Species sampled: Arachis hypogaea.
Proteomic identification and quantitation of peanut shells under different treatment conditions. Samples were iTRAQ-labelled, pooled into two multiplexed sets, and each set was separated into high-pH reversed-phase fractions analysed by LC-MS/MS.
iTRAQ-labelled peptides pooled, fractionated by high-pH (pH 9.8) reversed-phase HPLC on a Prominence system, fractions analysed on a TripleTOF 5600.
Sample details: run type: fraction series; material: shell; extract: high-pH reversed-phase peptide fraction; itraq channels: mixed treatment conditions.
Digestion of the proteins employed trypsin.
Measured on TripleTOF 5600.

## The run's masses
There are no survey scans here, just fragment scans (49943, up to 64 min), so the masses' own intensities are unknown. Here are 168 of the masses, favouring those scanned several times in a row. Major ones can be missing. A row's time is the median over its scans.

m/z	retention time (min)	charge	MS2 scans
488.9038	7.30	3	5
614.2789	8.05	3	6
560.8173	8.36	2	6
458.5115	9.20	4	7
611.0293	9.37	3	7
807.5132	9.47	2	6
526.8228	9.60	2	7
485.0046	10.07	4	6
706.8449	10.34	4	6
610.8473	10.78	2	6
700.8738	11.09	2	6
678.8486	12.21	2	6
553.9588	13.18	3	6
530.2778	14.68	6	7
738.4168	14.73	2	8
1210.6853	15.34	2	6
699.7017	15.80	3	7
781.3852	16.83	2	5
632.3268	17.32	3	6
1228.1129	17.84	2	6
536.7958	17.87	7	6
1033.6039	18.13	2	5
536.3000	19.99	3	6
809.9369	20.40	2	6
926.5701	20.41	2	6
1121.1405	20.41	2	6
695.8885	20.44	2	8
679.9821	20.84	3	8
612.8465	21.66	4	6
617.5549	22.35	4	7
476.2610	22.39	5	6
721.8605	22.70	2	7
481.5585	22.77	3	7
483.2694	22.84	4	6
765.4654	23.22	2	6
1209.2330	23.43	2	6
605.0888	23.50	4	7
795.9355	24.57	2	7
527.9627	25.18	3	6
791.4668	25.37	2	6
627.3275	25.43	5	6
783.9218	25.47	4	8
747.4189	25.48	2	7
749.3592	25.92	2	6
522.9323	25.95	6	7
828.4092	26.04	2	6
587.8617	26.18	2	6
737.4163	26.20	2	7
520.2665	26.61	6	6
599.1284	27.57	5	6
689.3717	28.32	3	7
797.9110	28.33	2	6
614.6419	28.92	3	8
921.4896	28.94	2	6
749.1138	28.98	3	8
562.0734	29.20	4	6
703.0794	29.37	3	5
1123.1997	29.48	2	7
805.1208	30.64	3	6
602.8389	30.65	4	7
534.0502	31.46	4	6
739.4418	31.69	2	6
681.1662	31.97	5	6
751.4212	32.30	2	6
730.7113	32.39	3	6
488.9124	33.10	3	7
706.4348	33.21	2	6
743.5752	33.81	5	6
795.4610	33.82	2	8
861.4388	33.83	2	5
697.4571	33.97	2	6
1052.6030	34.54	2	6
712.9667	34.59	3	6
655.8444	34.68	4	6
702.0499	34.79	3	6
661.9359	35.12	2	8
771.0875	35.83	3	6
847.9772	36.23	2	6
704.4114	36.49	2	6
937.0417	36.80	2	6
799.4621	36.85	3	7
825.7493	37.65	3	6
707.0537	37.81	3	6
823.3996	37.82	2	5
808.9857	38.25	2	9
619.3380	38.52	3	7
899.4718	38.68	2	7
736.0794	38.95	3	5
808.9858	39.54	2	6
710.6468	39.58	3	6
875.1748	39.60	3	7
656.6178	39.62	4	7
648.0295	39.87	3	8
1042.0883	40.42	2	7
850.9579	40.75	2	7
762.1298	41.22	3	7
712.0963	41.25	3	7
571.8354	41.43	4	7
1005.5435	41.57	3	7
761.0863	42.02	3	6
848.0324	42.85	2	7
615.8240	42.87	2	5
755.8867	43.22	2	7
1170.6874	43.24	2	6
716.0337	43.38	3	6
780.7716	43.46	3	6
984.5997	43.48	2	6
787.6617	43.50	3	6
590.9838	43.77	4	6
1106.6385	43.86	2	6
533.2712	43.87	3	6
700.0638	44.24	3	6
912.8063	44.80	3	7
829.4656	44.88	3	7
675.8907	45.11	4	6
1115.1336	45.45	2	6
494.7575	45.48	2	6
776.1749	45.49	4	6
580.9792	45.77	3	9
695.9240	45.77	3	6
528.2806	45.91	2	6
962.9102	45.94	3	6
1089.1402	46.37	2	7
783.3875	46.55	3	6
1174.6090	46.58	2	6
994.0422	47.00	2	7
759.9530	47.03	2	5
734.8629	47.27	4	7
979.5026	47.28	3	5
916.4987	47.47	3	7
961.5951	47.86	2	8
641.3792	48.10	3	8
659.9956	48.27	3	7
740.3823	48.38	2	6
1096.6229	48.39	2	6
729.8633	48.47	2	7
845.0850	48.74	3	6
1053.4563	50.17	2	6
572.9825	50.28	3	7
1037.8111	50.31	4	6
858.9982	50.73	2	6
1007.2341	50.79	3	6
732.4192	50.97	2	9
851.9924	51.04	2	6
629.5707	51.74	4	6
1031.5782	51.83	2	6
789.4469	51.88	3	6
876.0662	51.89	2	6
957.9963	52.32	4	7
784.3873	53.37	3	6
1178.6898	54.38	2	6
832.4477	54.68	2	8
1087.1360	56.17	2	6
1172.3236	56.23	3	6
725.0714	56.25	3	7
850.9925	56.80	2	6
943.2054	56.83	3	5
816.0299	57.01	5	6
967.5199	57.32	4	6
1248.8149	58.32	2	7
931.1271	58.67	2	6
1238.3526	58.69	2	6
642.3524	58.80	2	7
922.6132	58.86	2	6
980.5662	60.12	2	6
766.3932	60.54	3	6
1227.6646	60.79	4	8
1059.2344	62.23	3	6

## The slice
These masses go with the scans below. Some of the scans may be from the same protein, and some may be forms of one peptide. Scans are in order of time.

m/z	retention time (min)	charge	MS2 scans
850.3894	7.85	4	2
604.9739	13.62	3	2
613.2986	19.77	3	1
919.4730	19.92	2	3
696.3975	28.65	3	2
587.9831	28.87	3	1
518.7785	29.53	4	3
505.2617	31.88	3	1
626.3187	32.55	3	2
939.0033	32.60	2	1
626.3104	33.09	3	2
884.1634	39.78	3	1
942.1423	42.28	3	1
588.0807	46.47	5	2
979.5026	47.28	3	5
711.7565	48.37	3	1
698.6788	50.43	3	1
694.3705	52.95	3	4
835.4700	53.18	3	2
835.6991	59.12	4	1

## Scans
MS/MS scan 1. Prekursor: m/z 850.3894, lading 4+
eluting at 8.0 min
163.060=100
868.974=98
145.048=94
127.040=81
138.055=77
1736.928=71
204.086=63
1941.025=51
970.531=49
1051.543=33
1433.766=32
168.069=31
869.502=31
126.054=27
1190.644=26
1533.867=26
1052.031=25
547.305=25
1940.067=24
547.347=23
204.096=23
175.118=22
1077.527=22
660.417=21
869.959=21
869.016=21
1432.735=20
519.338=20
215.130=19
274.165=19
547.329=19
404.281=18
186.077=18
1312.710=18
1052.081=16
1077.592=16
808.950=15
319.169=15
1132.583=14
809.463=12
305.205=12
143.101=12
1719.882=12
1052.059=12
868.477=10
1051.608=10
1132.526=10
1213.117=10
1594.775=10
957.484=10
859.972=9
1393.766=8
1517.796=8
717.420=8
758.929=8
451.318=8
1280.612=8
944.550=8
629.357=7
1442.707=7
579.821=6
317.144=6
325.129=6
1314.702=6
Fragment assignments: none
Matches: unidentified

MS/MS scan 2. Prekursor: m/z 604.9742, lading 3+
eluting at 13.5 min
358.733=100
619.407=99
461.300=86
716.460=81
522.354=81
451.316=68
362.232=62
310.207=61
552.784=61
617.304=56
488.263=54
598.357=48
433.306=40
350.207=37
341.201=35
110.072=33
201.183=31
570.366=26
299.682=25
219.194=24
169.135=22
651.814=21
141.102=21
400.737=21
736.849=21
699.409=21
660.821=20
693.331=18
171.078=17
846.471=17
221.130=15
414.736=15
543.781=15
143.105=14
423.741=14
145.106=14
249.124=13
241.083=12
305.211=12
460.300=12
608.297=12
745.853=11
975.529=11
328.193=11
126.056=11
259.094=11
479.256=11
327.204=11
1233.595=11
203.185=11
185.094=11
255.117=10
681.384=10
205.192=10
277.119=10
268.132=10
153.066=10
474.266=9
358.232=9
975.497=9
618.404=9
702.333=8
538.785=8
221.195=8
Fragment assignments: none
Matches: no reliable match

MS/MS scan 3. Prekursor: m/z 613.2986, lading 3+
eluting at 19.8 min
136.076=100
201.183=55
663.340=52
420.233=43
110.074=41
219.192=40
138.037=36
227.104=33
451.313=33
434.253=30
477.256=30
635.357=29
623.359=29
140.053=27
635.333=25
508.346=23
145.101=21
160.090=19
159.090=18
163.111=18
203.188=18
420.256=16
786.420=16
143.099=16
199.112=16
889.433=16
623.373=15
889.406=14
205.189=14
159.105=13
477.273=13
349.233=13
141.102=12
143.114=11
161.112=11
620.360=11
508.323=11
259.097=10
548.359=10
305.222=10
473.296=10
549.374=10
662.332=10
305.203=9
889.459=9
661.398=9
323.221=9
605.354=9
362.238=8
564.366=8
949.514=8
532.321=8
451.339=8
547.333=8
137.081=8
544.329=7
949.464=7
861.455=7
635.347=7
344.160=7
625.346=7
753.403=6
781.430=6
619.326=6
Fragment assignments:
451.313: y1
508.346: y2
623.373: y3
786.420: y4
420.233: b1
477.256: b2
663.340: b3
889.433: b5
605.354: y3-H2O
635.347: a3
136.076: Y immonium
159.090: W immonium
137.081: Y immonium M+1
Matches: {"[+304.2054]-DGWPEYYDGK[+304.2054]": 0.99}
Source protein: Alkaline/neutral invertase (DS421_19g666290, A0A6B9VFP4)

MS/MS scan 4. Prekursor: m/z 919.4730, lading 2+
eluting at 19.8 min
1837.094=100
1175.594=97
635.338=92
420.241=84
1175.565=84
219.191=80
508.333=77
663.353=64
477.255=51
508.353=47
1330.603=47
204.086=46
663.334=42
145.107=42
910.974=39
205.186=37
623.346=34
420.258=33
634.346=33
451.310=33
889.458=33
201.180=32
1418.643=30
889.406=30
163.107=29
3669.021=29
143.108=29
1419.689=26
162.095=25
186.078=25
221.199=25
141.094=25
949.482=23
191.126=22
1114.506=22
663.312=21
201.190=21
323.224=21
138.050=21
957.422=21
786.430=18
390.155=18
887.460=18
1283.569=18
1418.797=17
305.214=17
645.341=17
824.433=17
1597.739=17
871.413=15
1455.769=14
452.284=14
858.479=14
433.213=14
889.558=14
Same neutral mass as scan 3, at another charge and at about the same time. The peaks in common include that scan's b1, b2, b3, y1, y2 and y4.
Fragment assignments:
451.310: y1
508.333: y2
786.430: y4
949.482: y5
1175.594: y7
420.241: b1
477.255: b2
663.334: b3
1330.603: b8
645.341: b3-H2O
871.413: b5-H2O
635.338: a3
Matches: {"[+304.2054]-DGWPEYYDGK[+304.2054]": 0.99}
Source protein: Alkaline/neutral invertase (DS421_19g666290, A0A6B9VFP4)

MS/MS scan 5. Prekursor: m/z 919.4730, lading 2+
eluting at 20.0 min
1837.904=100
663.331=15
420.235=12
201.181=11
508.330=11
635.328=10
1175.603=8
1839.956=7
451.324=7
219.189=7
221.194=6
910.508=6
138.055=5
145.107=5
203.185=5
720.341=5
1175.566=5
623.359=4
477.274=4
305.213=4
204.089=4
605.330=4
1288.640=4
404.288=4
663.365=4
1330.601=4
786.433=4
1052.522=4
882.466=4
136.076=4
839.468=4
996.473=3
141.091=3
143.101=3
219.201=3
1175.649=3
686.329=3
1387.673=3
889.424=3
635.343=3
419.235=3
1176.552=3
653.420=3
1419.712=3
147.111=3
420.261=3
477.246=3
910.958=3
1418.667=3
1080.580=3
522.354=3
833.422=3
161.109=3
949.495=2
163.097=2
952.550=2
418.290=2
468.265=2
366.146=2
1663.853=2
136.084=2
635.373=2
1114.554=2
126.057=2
Same precursor as scan 4 and at about the same time. Shared peaks include scan 4's b1, b3, b8, y2, y4, y5 and y7.
Fragment assignments:
451.324: y1
508.330: y2
623.359: y3
786.433: y4
949.495: y5
1175.603: y7
1418.667: y9
420.235: b1
663.331: b3
889.424: b5
1330.601: b8
635.343: a3
910.958: precursor-NH3²⁺
1837.904: precursor
136.076: Y immonium
Matches: {"[+304.2054]-DGWPEYYDGK[+304.2054]": 0.99}
Source protein: Alkaline/neutral invertase (DS421_19g666290, A0A6B9VFP4)

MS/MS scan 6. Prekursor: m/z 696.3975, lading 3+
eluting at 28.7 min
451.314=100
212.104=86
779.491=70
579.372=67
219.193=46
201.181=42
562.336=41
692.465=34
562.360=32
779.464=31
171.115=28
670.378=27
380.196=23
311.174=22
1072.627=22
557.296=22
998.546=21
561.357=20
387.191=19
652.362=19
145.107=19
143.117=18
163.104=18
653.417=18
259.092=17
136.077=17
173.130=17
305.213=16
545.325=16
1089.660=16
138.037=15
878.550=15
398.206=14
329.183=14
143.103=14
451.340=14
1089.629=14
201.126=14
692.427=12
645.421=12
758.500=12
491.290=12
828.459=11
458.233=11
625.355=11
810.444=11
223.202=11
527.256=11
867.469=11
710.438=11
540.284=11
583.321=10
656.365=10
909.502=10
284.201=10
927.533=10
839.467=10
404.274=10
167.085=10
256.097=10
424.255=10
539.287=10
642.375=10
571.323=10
Fragment assignments:
451.314: y1
579.372: y2
692.465: y3
779.491: y4
878.550: y5
1089.660: y7
545.325: y7²⁺
171.115: b2
284.201: b3
557.296: b6
670.378: b7
998.546: b11
562.360: y2-NH3
1072.627: y7-NH3
424.255: b5-H2O
539.287: b6-H2O
652.362: b7-H2O
909.502: b10-H2O
143.117: a2
212.104: int. PN
311.174: int. PNV
329.183: int. SLQ
398.206: int. PNVS
305.213: whole tag
Matches: {"VALGTDIVSAAPNVSLQK[+304.2054]": 0.99}
Source protein: Glutaredoxin-dependent peroxiredoxin (Ahy_B04g069410, A0A444ZCL3)

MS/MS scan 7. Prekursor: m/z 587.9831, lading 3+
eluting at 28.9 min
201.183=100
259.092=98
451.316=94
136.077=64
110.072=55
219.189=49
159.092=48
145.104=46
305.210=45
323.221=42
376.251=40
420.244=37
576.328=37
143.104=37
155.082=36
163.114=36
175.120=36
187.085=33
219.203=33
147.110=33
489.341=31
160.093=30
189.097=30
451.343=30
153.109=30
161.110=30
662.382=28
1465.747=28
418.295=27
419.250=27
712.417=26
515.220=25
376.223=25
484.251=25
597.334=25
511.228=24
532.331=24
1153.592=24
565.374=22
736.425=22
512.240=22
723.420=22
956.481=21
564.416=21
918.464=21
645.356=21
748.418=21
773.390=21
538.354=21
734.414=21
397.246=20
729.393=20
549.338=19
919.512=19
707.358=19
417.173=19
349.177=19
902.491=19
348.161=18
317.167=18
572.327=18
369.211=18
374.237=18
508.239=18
Fragment assignments: none
Matches: unknown

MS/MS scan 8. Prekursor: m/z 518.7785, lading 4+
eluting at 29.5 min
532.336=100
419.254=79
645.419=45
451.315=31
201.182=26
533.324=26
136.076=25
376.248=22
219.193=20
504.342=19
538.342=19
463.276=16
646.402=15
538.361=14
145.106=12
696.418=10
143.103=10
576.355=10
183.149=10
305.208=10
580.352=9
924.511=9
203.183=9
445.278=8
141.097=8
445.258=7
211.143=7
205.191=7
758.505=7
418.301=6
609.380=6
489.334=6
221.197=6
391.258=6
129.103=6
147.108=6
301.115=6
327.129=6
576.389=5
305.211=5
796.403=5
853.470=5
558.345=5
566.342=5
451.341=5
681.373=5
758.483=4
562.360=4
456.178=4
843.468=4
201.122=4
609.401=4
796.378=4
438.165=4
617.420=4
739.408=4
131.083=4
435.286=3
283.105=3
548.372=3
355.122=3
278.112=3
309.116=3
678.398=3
Fragment assignments: none
Matches: unassigned

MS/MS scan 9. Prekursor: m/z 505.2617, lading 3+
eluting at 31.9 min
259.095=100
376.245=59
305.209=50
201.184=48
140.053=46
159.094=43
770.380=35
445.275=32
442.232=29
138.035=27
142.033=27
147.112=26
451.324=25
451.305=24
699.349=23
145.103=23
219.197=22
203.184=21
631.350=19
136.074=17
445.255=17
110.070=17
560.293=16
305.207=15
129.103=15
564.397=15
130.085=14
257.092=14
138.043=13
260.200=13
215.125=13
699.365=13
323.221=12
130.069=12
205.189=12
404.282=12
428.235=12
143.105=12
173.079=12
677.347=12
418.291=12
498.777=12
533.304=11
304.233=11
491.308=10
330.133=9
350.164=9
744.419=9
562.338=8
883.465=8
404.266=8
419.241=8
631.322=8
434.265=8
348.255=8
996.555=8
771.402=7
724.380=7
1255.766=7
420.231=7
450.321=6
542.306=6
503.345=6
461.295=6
Fragment assignments: none
Matches: none found

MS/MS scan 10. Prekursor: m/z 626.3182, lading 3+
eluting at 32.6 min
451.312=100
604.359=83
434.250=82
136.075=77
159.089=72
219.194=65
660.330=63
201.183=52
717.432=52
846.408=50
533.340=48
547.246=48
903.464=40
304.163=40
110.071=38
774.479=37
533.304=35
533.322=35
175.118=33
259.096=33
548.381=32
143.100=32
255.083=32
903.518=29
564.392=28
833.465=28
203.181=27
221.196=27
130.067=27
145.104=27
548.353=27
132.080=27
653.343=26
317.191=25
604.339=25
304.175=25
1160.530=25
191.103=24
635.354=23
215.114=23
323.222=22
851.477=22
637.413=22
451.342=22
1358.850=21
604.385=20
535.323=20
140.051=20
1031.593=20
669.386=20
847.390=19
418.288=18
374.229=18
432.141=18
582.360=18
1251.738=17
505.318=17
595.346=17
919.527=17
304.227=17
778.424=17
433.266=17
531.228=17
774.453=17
Fragment assignments:
175.118: y1
304.163: y2
547.246: y4
660.330: y5
846.408: y6
1160.530: y9
434.250: b1
533.322: b2
604.359: b3
717.432: b4
903.518: b6
159.089: W immonium
Matches: {"[+304.2054]-EVALGEQWIQDER": 0.99}
Source protein: BZIP domain-containing protein (Ahy_B05g079407, A0A444Z9R6)

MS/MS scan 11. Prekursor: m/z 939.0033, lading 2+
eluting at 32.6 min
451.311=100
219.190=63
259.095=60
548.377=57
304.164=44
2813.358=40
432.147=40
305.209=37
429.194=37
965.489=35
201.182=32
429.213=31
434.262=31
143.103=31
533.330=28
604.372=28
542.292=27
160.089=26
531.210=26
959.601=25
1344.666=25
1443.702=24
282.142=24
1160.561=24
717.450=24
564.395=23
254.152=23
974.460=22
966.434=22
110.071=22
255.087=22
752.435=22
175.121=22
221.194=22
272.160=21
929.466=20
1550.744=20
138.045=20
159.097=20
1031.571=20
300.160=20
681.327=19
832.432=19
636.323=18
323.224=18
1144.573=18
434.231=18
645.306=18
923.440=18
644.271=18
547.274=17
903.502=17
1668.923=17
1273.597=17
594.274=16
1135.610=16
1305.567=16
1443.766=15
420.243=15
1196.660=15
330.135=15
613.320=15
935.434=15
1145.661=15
Same neutral mass as scan 10, in a different charge state and at about the same time. Shared peaks include that scan's b1, b2, b3, b6, y1 and y2.
Fragment assignments:
175.121: y1
304.164: y2
974.460: y7
1160.561: y9
1273.597: y10
1344.666: y11
1443.702: y12
434.262: b1
533.330: b2
604.372: b3
717.450: b4
903.502: b6
1031.571: b7
Matches: {"[+304.2054]-EVALGEQWIQDER": 0.99}
Source protein: BZIP domain-containing protein (Ahy_B05g079407, A0A444Z9R6)

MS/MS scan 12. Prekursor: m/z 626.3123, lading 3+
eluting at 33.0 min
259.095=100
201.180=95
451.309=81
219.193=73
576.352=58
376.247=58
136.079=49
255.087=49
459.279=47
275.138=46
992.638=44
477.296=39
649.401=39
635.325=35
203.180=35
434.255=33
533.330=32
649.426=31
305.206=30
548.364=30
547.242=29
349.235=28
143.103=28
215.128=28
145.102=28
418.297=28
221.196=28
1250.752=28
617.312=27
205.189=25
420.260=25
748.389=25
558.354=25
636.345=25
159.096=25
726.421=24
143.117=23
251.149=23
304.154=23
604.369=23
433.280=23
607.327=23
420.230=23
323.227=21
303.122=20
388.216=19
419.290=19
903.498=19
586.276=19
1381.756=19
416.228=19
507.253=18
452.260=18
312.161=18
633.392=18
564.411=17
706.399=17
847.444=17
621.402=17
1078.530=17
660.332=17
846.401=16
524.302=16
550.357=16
Same precursor as scan 10 and at about the same time. The peaks in common include scan 10's b1, b2, b3, b6, y4, y5 and y6.
Fragment assignments:
547.242: y4
660.332: y5
846.401: y6
434.255: b1
533.330: b2
604.369: b3
903.498: b6
Matches: {"[+304.2054]-EVALGEQWIQDER": 0.90}
Source protein: BZIP domain-containing protein (Ahy_B05g079407, A0A444Z9R6)

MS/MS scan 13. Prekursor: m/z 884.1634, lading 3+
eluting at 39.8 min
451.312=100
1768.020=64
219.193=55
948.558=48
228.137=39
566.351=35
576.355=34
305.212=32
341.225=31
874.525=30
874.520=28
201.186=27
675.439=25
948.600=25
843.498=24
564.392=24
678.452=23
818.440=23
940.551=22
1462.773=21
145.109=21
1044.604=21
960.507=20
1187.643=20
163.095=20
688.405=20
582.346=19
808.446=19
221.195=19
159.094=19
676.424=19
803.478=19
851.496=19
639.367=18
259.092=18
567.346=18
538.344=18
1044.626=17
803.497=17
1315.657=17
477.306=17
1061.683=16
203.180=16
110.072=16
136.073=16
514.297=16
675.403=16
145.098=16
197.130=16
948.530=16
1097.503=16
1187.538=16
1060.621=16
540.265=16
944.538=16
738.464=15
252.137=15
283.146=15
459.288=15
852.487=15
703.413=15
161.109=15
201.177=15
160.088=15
Fragment assignments:
451.312: y1
566.351: y2
948.558: y6
477.306: b2
576.355: b3
675.439: b4
803.497: b5
874.525: b6
459.288: b2-H2O
944.538: b7-NH3
1044.604: b8-H2O
136.073: Y immonium
305.212: whole tag
Matches: {"[+304.2054]-ATVVQASTIFYDTPATLDK[+304.2054] as its M+1 isotope": 0.85, "something unlisted": 0.15}
Source protein: 3-cyanoalanine hydratase (Ahy_B03g066445, A0A445A437)

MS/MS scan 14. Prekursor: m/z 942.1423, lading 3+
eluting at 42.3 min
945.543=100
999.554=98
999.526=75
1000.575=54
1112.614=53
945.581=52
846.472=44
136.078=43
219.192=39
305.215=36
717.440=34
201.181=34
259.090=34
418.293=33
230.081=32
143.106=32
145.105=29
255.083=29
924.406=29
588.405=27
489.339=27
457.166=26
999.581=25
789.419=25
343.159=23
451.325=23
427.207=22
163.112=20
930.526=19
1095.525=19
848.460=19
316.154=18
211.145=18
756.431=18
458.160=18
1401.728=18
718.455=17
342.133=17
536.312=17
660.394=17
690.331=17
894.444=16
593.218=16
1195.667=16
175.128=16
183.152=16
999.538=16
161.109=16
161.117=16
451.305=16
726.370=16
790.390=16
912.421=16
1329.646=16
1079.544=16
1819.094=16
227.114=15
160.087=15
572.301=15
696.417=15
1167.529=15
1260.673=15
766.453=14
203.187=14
Fragment assignments:
789.419: y7
999.554: y9
1112.614: y10
418.293: b1
489.339: b2
588.405: b3
717.440: b4
846.472: b5
945.543: b6
1401.728: b10
1195.667: y11-CH4SO
136.078: Y immonium
305.215: whole tag
Matches: {"[+304.2054]-LAVEEVPEDDYM[+15.9949]LPLSEAEVVR as its M+1 isotope": 0.85, "something unlisted": 0.15}
Source protein: 3-methyl-2-oxobutanoate dehydrogenase (2-methylpropanoyl-transferring) (Ahy_A05g023037, A0A445D2C3)

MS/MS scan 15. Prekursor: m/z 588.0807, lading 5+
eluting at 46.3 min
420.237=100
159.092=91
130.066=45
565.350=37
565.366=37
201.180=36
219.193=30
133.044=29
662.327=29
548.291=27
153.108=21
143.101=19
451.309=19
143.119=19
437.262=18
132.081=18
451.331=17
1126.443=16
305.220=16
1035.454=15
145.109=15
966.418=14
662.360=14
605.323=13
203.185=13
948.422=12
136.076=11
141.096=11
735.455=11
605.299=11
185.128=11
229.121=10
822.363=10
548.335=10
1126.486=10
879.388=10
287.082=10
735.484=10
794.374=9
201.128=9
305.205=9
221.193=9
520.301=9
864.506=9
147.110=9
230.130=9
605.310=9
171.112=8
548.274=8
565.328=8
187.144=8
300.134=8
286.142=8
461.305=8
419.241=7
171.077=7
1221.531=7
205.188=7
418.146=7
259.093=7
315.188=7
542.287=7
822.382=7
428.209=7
Fragment assignments:
451.309: y1
565.366: y2
735.455: y4
864.506: y5
420.237: b1
548.291: b2
605.323: b3
662.327: b4
822.363: b5
879.388: b6
966.418: b7
1126.443: b8
548.335: y2-NH3
948.422: b7-H2O
520.301: a2
794.374: a5
159.092: W immonium
Matches: {"[+304.2054]-DQGGC[+57.0215]GSC[+57.0215]WAFSTIAAVEGINK[+304.2054]": 0.99}
Source protein: Cysteine proteinase (Ahy_A06g030910, A0A445CXS3)

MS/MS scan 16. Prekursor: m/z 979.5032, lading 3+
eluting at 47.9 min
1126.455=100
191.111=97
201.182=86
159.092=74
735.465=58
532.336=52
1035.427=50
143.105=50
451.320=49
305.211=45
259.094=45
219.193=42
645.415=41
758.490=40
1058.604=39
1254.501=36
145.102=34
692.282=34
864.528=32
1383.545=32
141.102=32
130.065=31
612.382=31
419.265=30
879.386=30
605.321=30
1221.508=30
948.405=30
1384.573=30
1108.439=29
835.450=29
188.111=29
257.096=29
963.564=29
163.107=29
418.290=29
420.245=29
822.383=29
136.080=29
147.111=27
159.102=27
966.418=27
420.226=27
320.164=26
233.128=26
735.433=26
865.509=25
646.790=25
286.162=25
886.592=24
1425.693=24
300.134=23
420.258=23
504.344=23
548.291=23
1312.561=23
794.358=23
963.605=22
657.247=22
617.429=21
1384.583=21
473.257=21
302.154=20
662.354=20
Same neutral mass as scan 15, in a different charge state, but 2 min later. Shared peaks include that scan's b1, b2, b3, b6, b7, b8, y1 and y4.
Fragment assignments:
451.320: y1
735.465: y4
963.564: y6
420.245: b1
548.291: b2
605.321: b3
822.383: b5
879.386: b6
966.418: b7
1126.455: b8
1312.561: b9
1383.545: b10
948.405: b7-H2O
1108.439: b8-H2O
159.092: W immonium
305.211: whole tag
Matches: {"[+304.2054]-DQGGC[+57.0215]GSC[+57.0215]WAFSTIAAVEGINK[+304.2054]": 0.99}
Source protein: Cysteine proteinase (Ahy_A06g030910, A0A445CXS3)

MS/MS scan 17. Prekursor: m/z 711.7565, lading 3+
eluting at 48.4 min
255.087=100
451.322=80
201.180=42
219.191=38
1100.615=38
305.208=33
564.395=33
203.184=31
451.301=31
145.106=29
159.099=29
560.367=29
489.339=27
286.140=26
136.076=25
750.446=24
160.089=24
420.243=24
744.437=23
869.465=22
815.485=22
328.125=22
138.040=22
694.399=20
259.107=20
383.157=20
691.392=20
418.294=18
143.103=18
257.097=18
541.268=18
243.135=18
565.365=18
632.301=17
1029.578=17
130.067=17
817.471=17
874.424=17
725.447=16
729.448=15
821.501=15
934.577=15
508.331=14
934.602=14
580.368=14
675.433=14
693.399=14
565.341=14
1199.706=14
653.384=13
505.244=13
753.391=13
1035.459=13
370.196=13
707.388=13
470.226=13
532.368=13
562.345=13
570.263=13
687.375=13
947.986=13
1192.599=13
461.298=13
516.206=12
Fragment assignments:
451.322: y1
564.395: y2
821.501: y4
934.577: y5
418.294: b1
489.339: b2
560.367: b3
744.437: b5
815.485: b6
1029.578: b8
1100.615: b9
1199.706: b10
675.433: y3-NH3
508.331: y6-H2O²⁺
532.368: a3
286.140: int. AVD
305.208: whole tag
Matches: {"[+304.2054]-IAAPSAVDAVLEQIK[+304.2054]": 0.99}
Source protein: BCNT-C domain-containing protein (Ahy_B01g055423, A0A445AW78)

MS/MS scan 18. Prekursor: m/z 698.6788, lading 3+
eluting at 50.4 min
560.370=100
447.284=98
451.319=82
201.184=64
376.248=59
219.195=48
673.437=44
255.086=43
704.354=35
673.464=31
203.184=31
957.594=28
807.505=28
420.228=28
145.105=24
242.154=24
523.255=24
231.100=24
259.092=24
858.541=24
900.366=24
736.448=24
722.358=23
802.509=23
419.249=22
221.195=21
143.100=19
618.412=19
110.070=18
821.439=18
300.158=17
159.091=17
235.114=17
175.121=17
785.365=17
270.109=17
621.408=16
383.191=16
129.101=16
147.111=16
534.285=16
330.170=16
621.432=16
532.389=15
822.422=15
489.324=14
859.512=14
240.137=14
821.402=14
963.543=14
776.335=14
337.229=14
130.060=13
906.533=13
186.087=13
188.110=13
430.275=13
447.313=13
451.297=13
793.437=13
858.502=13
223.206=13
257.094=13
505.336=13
Fragment assignments:
175.121: y1
523.255: y4
785.365: y6
534.285: b2
722.358: b4
821.439: b5
704.354: b4-H2O
793.437: a5
Matches: {"[+304.2054]-DNTSVIFLDFDSFNR": 0.90}
Source protein: protein-serine/threonine phosphatase (Ahy_A05g025018, A0A445D7P7)

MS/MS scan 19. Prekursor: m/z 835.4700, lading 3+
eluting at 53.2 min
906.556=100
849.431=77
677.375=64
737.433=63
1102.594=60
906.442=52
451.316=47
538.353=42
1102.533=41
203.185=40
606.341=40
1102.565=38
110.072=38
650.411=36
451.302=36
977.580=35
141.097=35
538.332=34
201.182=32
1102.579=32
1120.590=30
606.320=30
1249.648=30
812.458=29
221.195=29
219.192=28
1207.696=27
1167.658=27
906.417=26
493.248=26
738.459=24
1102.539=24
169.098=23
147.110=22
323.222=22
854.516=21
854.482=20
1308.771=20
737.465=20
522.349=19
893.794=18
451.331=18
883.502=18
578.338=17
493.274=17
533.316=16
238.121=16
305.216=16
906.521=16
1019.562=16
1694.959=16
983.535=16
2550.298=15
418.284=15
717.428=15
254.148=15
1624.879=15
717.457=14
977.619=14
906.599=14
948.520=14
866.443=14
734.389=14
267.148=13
Fragment assignments:
451.316: y1
522.349: y2
906.556: y6
977.580: y7
606.341: y9²⁺
948.520: b12²⁺
983.535: b13-NH3²⁺
Matches: {"[+304.2054]-NNK[+304.2054]GRDYAAPLSSAK[+304.2054]": 0.75, "something unlisted": 0.25}
Source protein: C2 NT-type domain-containing protein (Ahy_A09g042482, A0A445BG09), if the peptide is right

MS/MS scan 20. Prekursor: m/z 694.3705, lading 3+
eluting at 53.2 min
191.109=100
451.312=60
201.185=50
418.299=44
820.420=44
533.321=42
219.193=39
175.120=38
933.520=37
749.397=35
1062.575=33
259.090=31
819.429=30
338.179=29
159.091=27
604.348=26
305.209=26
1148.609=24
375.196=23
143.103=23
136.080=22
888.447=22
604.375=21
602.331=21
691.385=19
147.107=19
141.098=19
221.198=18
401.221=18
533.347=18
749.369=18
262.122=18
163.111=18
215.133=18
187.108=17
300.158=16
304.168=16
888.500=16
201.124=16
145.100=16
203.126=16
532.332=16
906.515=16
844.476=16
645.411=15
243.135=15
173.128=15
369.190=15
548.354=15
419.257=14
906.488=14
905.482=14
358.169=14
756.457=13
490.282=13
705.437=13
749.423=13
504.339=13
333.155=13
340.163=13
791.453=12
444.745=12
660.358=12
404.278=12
Fragment assignments:
175.120: y1
375.196: y6²⁺
820.420: y7
419.257: b1
749.397: b4
504.339: a2
Matches: {"[+304.2054]-NLC[+57.0215]GDALVNAIIC[+57.0215]GMR": 0.45, "something unlisted": 0.55}
Source protein: BTB domain-containing protein (Ahy_A07g036883, A0A445CH83), if the peptide is right

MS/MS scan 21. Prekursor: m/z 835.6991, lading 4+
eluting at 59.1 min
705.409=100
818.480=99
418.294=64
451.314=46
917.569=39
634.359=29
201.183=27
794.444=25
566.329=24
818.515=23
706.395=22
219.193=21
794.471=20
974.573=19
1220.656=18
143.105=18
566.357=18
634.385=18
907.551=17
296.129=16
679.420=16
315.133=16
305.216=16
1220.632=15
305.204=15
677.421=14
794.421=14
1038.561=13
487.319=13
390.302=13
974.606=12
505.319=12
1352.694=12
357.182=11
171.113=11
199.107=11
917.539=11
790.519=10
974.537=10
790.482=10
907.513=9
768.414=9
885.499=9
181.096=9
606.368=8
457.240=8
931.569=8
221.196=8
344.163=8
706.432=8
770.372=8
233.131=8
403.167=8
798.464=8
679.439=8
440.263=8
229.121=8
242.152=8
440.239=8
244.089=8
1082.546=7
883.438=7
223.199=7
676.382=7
Fragment assignments:
451.314: y1
566.329: y2
679.420: y3
794.444: y4
907.551: y5
1038.561: y6
1352.694: y9
418.294: b1
505.319: b2
634.359: b3
705.409: b4
818.480: b5
917.569: b6
974.573: b7
1220.656: b9
487.319: b2-H2O
390.302: a1
606.368: a3
171.113: int. PT-CO
181.096: int. PT-H2O
199.107: int. PT
244.089: int. DQ
Matches: {"[+304.2054]-ISEALVGMDPTLQSQIDQAMIDLDK[+304.2054]": 0.99}
Source protein: phosphopyruvate hydratase (Ahy_A07g031090, A0A445C2U0)

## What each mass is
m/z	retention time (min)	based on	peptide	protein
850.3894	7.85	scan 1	unknown	-
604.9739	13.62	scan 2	unknown	-
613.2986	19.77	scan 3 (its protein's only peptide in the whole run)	[+304.2054]-DGWPEYYDGK[+304.2054]	Alkaline/neutral invertase (A0A6B9VFP4) (rests on one peptide)
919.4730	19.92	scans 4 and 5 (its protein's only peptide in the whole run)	[+304.2054]-DGWPEYYDGK[+304.2054]	Alkaline/neutral invertase (A0A6B9VFP4) (rests on one peptide)
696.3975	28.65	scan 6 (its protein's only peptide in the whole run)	VALGTDIVSAAPNVSLQK[+304.2054]	Glutaredoxin-dependent peroxiredoxin (A0A444ZCL3) (rests on one peptide)
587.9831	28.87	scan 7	unknown	-
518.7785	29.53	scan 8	unknown	-
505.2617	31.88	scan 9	unknown	-
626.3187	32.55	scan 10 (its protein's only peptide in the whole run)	[+304.2054]-EVALGEQWIQDER	BZIP domain-containing protein (A0A444Z9R6) (rests on one peptide)
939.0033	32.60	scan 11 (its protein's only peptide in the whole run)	[+304.2054]-EVALGEQWIQDER	BZIP domain-containing protein (A0A444Z9R6) (rests on one peptide)
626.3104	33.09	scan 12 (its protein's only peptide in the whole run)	[+304.2054]-EVALGEQWIQDER	BZIP domain-containing protein (A0A444Z9R6) (rests on one peptide)
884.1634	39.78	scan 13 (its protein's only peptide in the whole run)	[+304.2054]-ATVVQASTIFYDTPATLDK[+304.2054] as its M+1 isotope	3-cyanoalanine hydratase (A0A445A437) (rests on one peptide)
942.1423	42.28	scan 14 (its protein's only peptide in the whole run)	[+304.2054]-LAVEEVPEDDYM[+15.9949]LPLSEAEVVR as its M+1 isotope	3-methyl-2-oxobutanoate dehydrogenase (2-methylpropanoyl-transferring) (A0A445D2C3) (rests on one peptide)
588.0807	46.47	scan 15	[+304.2054]-DQGGC[+57.0215]GSC[+57.0215]WAFSTIAAVEGINK[+304.2054]	Cysteine proteinase (A0A445CXS3)
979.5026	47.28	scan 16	[+304.2054]-DQGGC[+57.0215]GSC[+57.0215]WAFSTIAAVEGINK[+304.2054]	Cysteine proteinase (A0A445CXS3)
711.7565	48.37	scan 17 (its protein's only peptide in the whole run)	[+304.2054]-IAAPSAVDAVLEQIK[+304.2054]	BCNT-C domain-containing protein (A0A445AW78) (rests on one peptide)
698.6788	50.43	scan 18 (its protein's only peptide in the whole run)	[+304.2054]-DNTSVIFLDFDSFNR	protein-serine/threonine phosphatase (A0A445D7P7) (rests on one peptide)
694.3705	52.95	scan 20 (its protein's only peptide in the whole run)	[+304.2054]-NLC[+57.0215]GDALVNAIIC[+57.0215]GMR (only a guess)	BTB domain-containing protein (A0A445CH83), if the peptide is right (rests on one peptide)
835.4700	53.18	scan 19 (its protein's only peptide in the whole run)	[+304.2054]-NNK[+304.2054]GRDYAAPLSSAK[+304.2054] (uncertain)	C2 NT-type domain-containing protein (A0A445BG09), if the peptide is right (rests on one peptide)
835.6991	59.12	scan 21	[+304.2054]-ISEALVGMDPTLQSQIDQAMIDLDK[+304.2054]	phosphopyruvate hydratase (A0A445C2U0)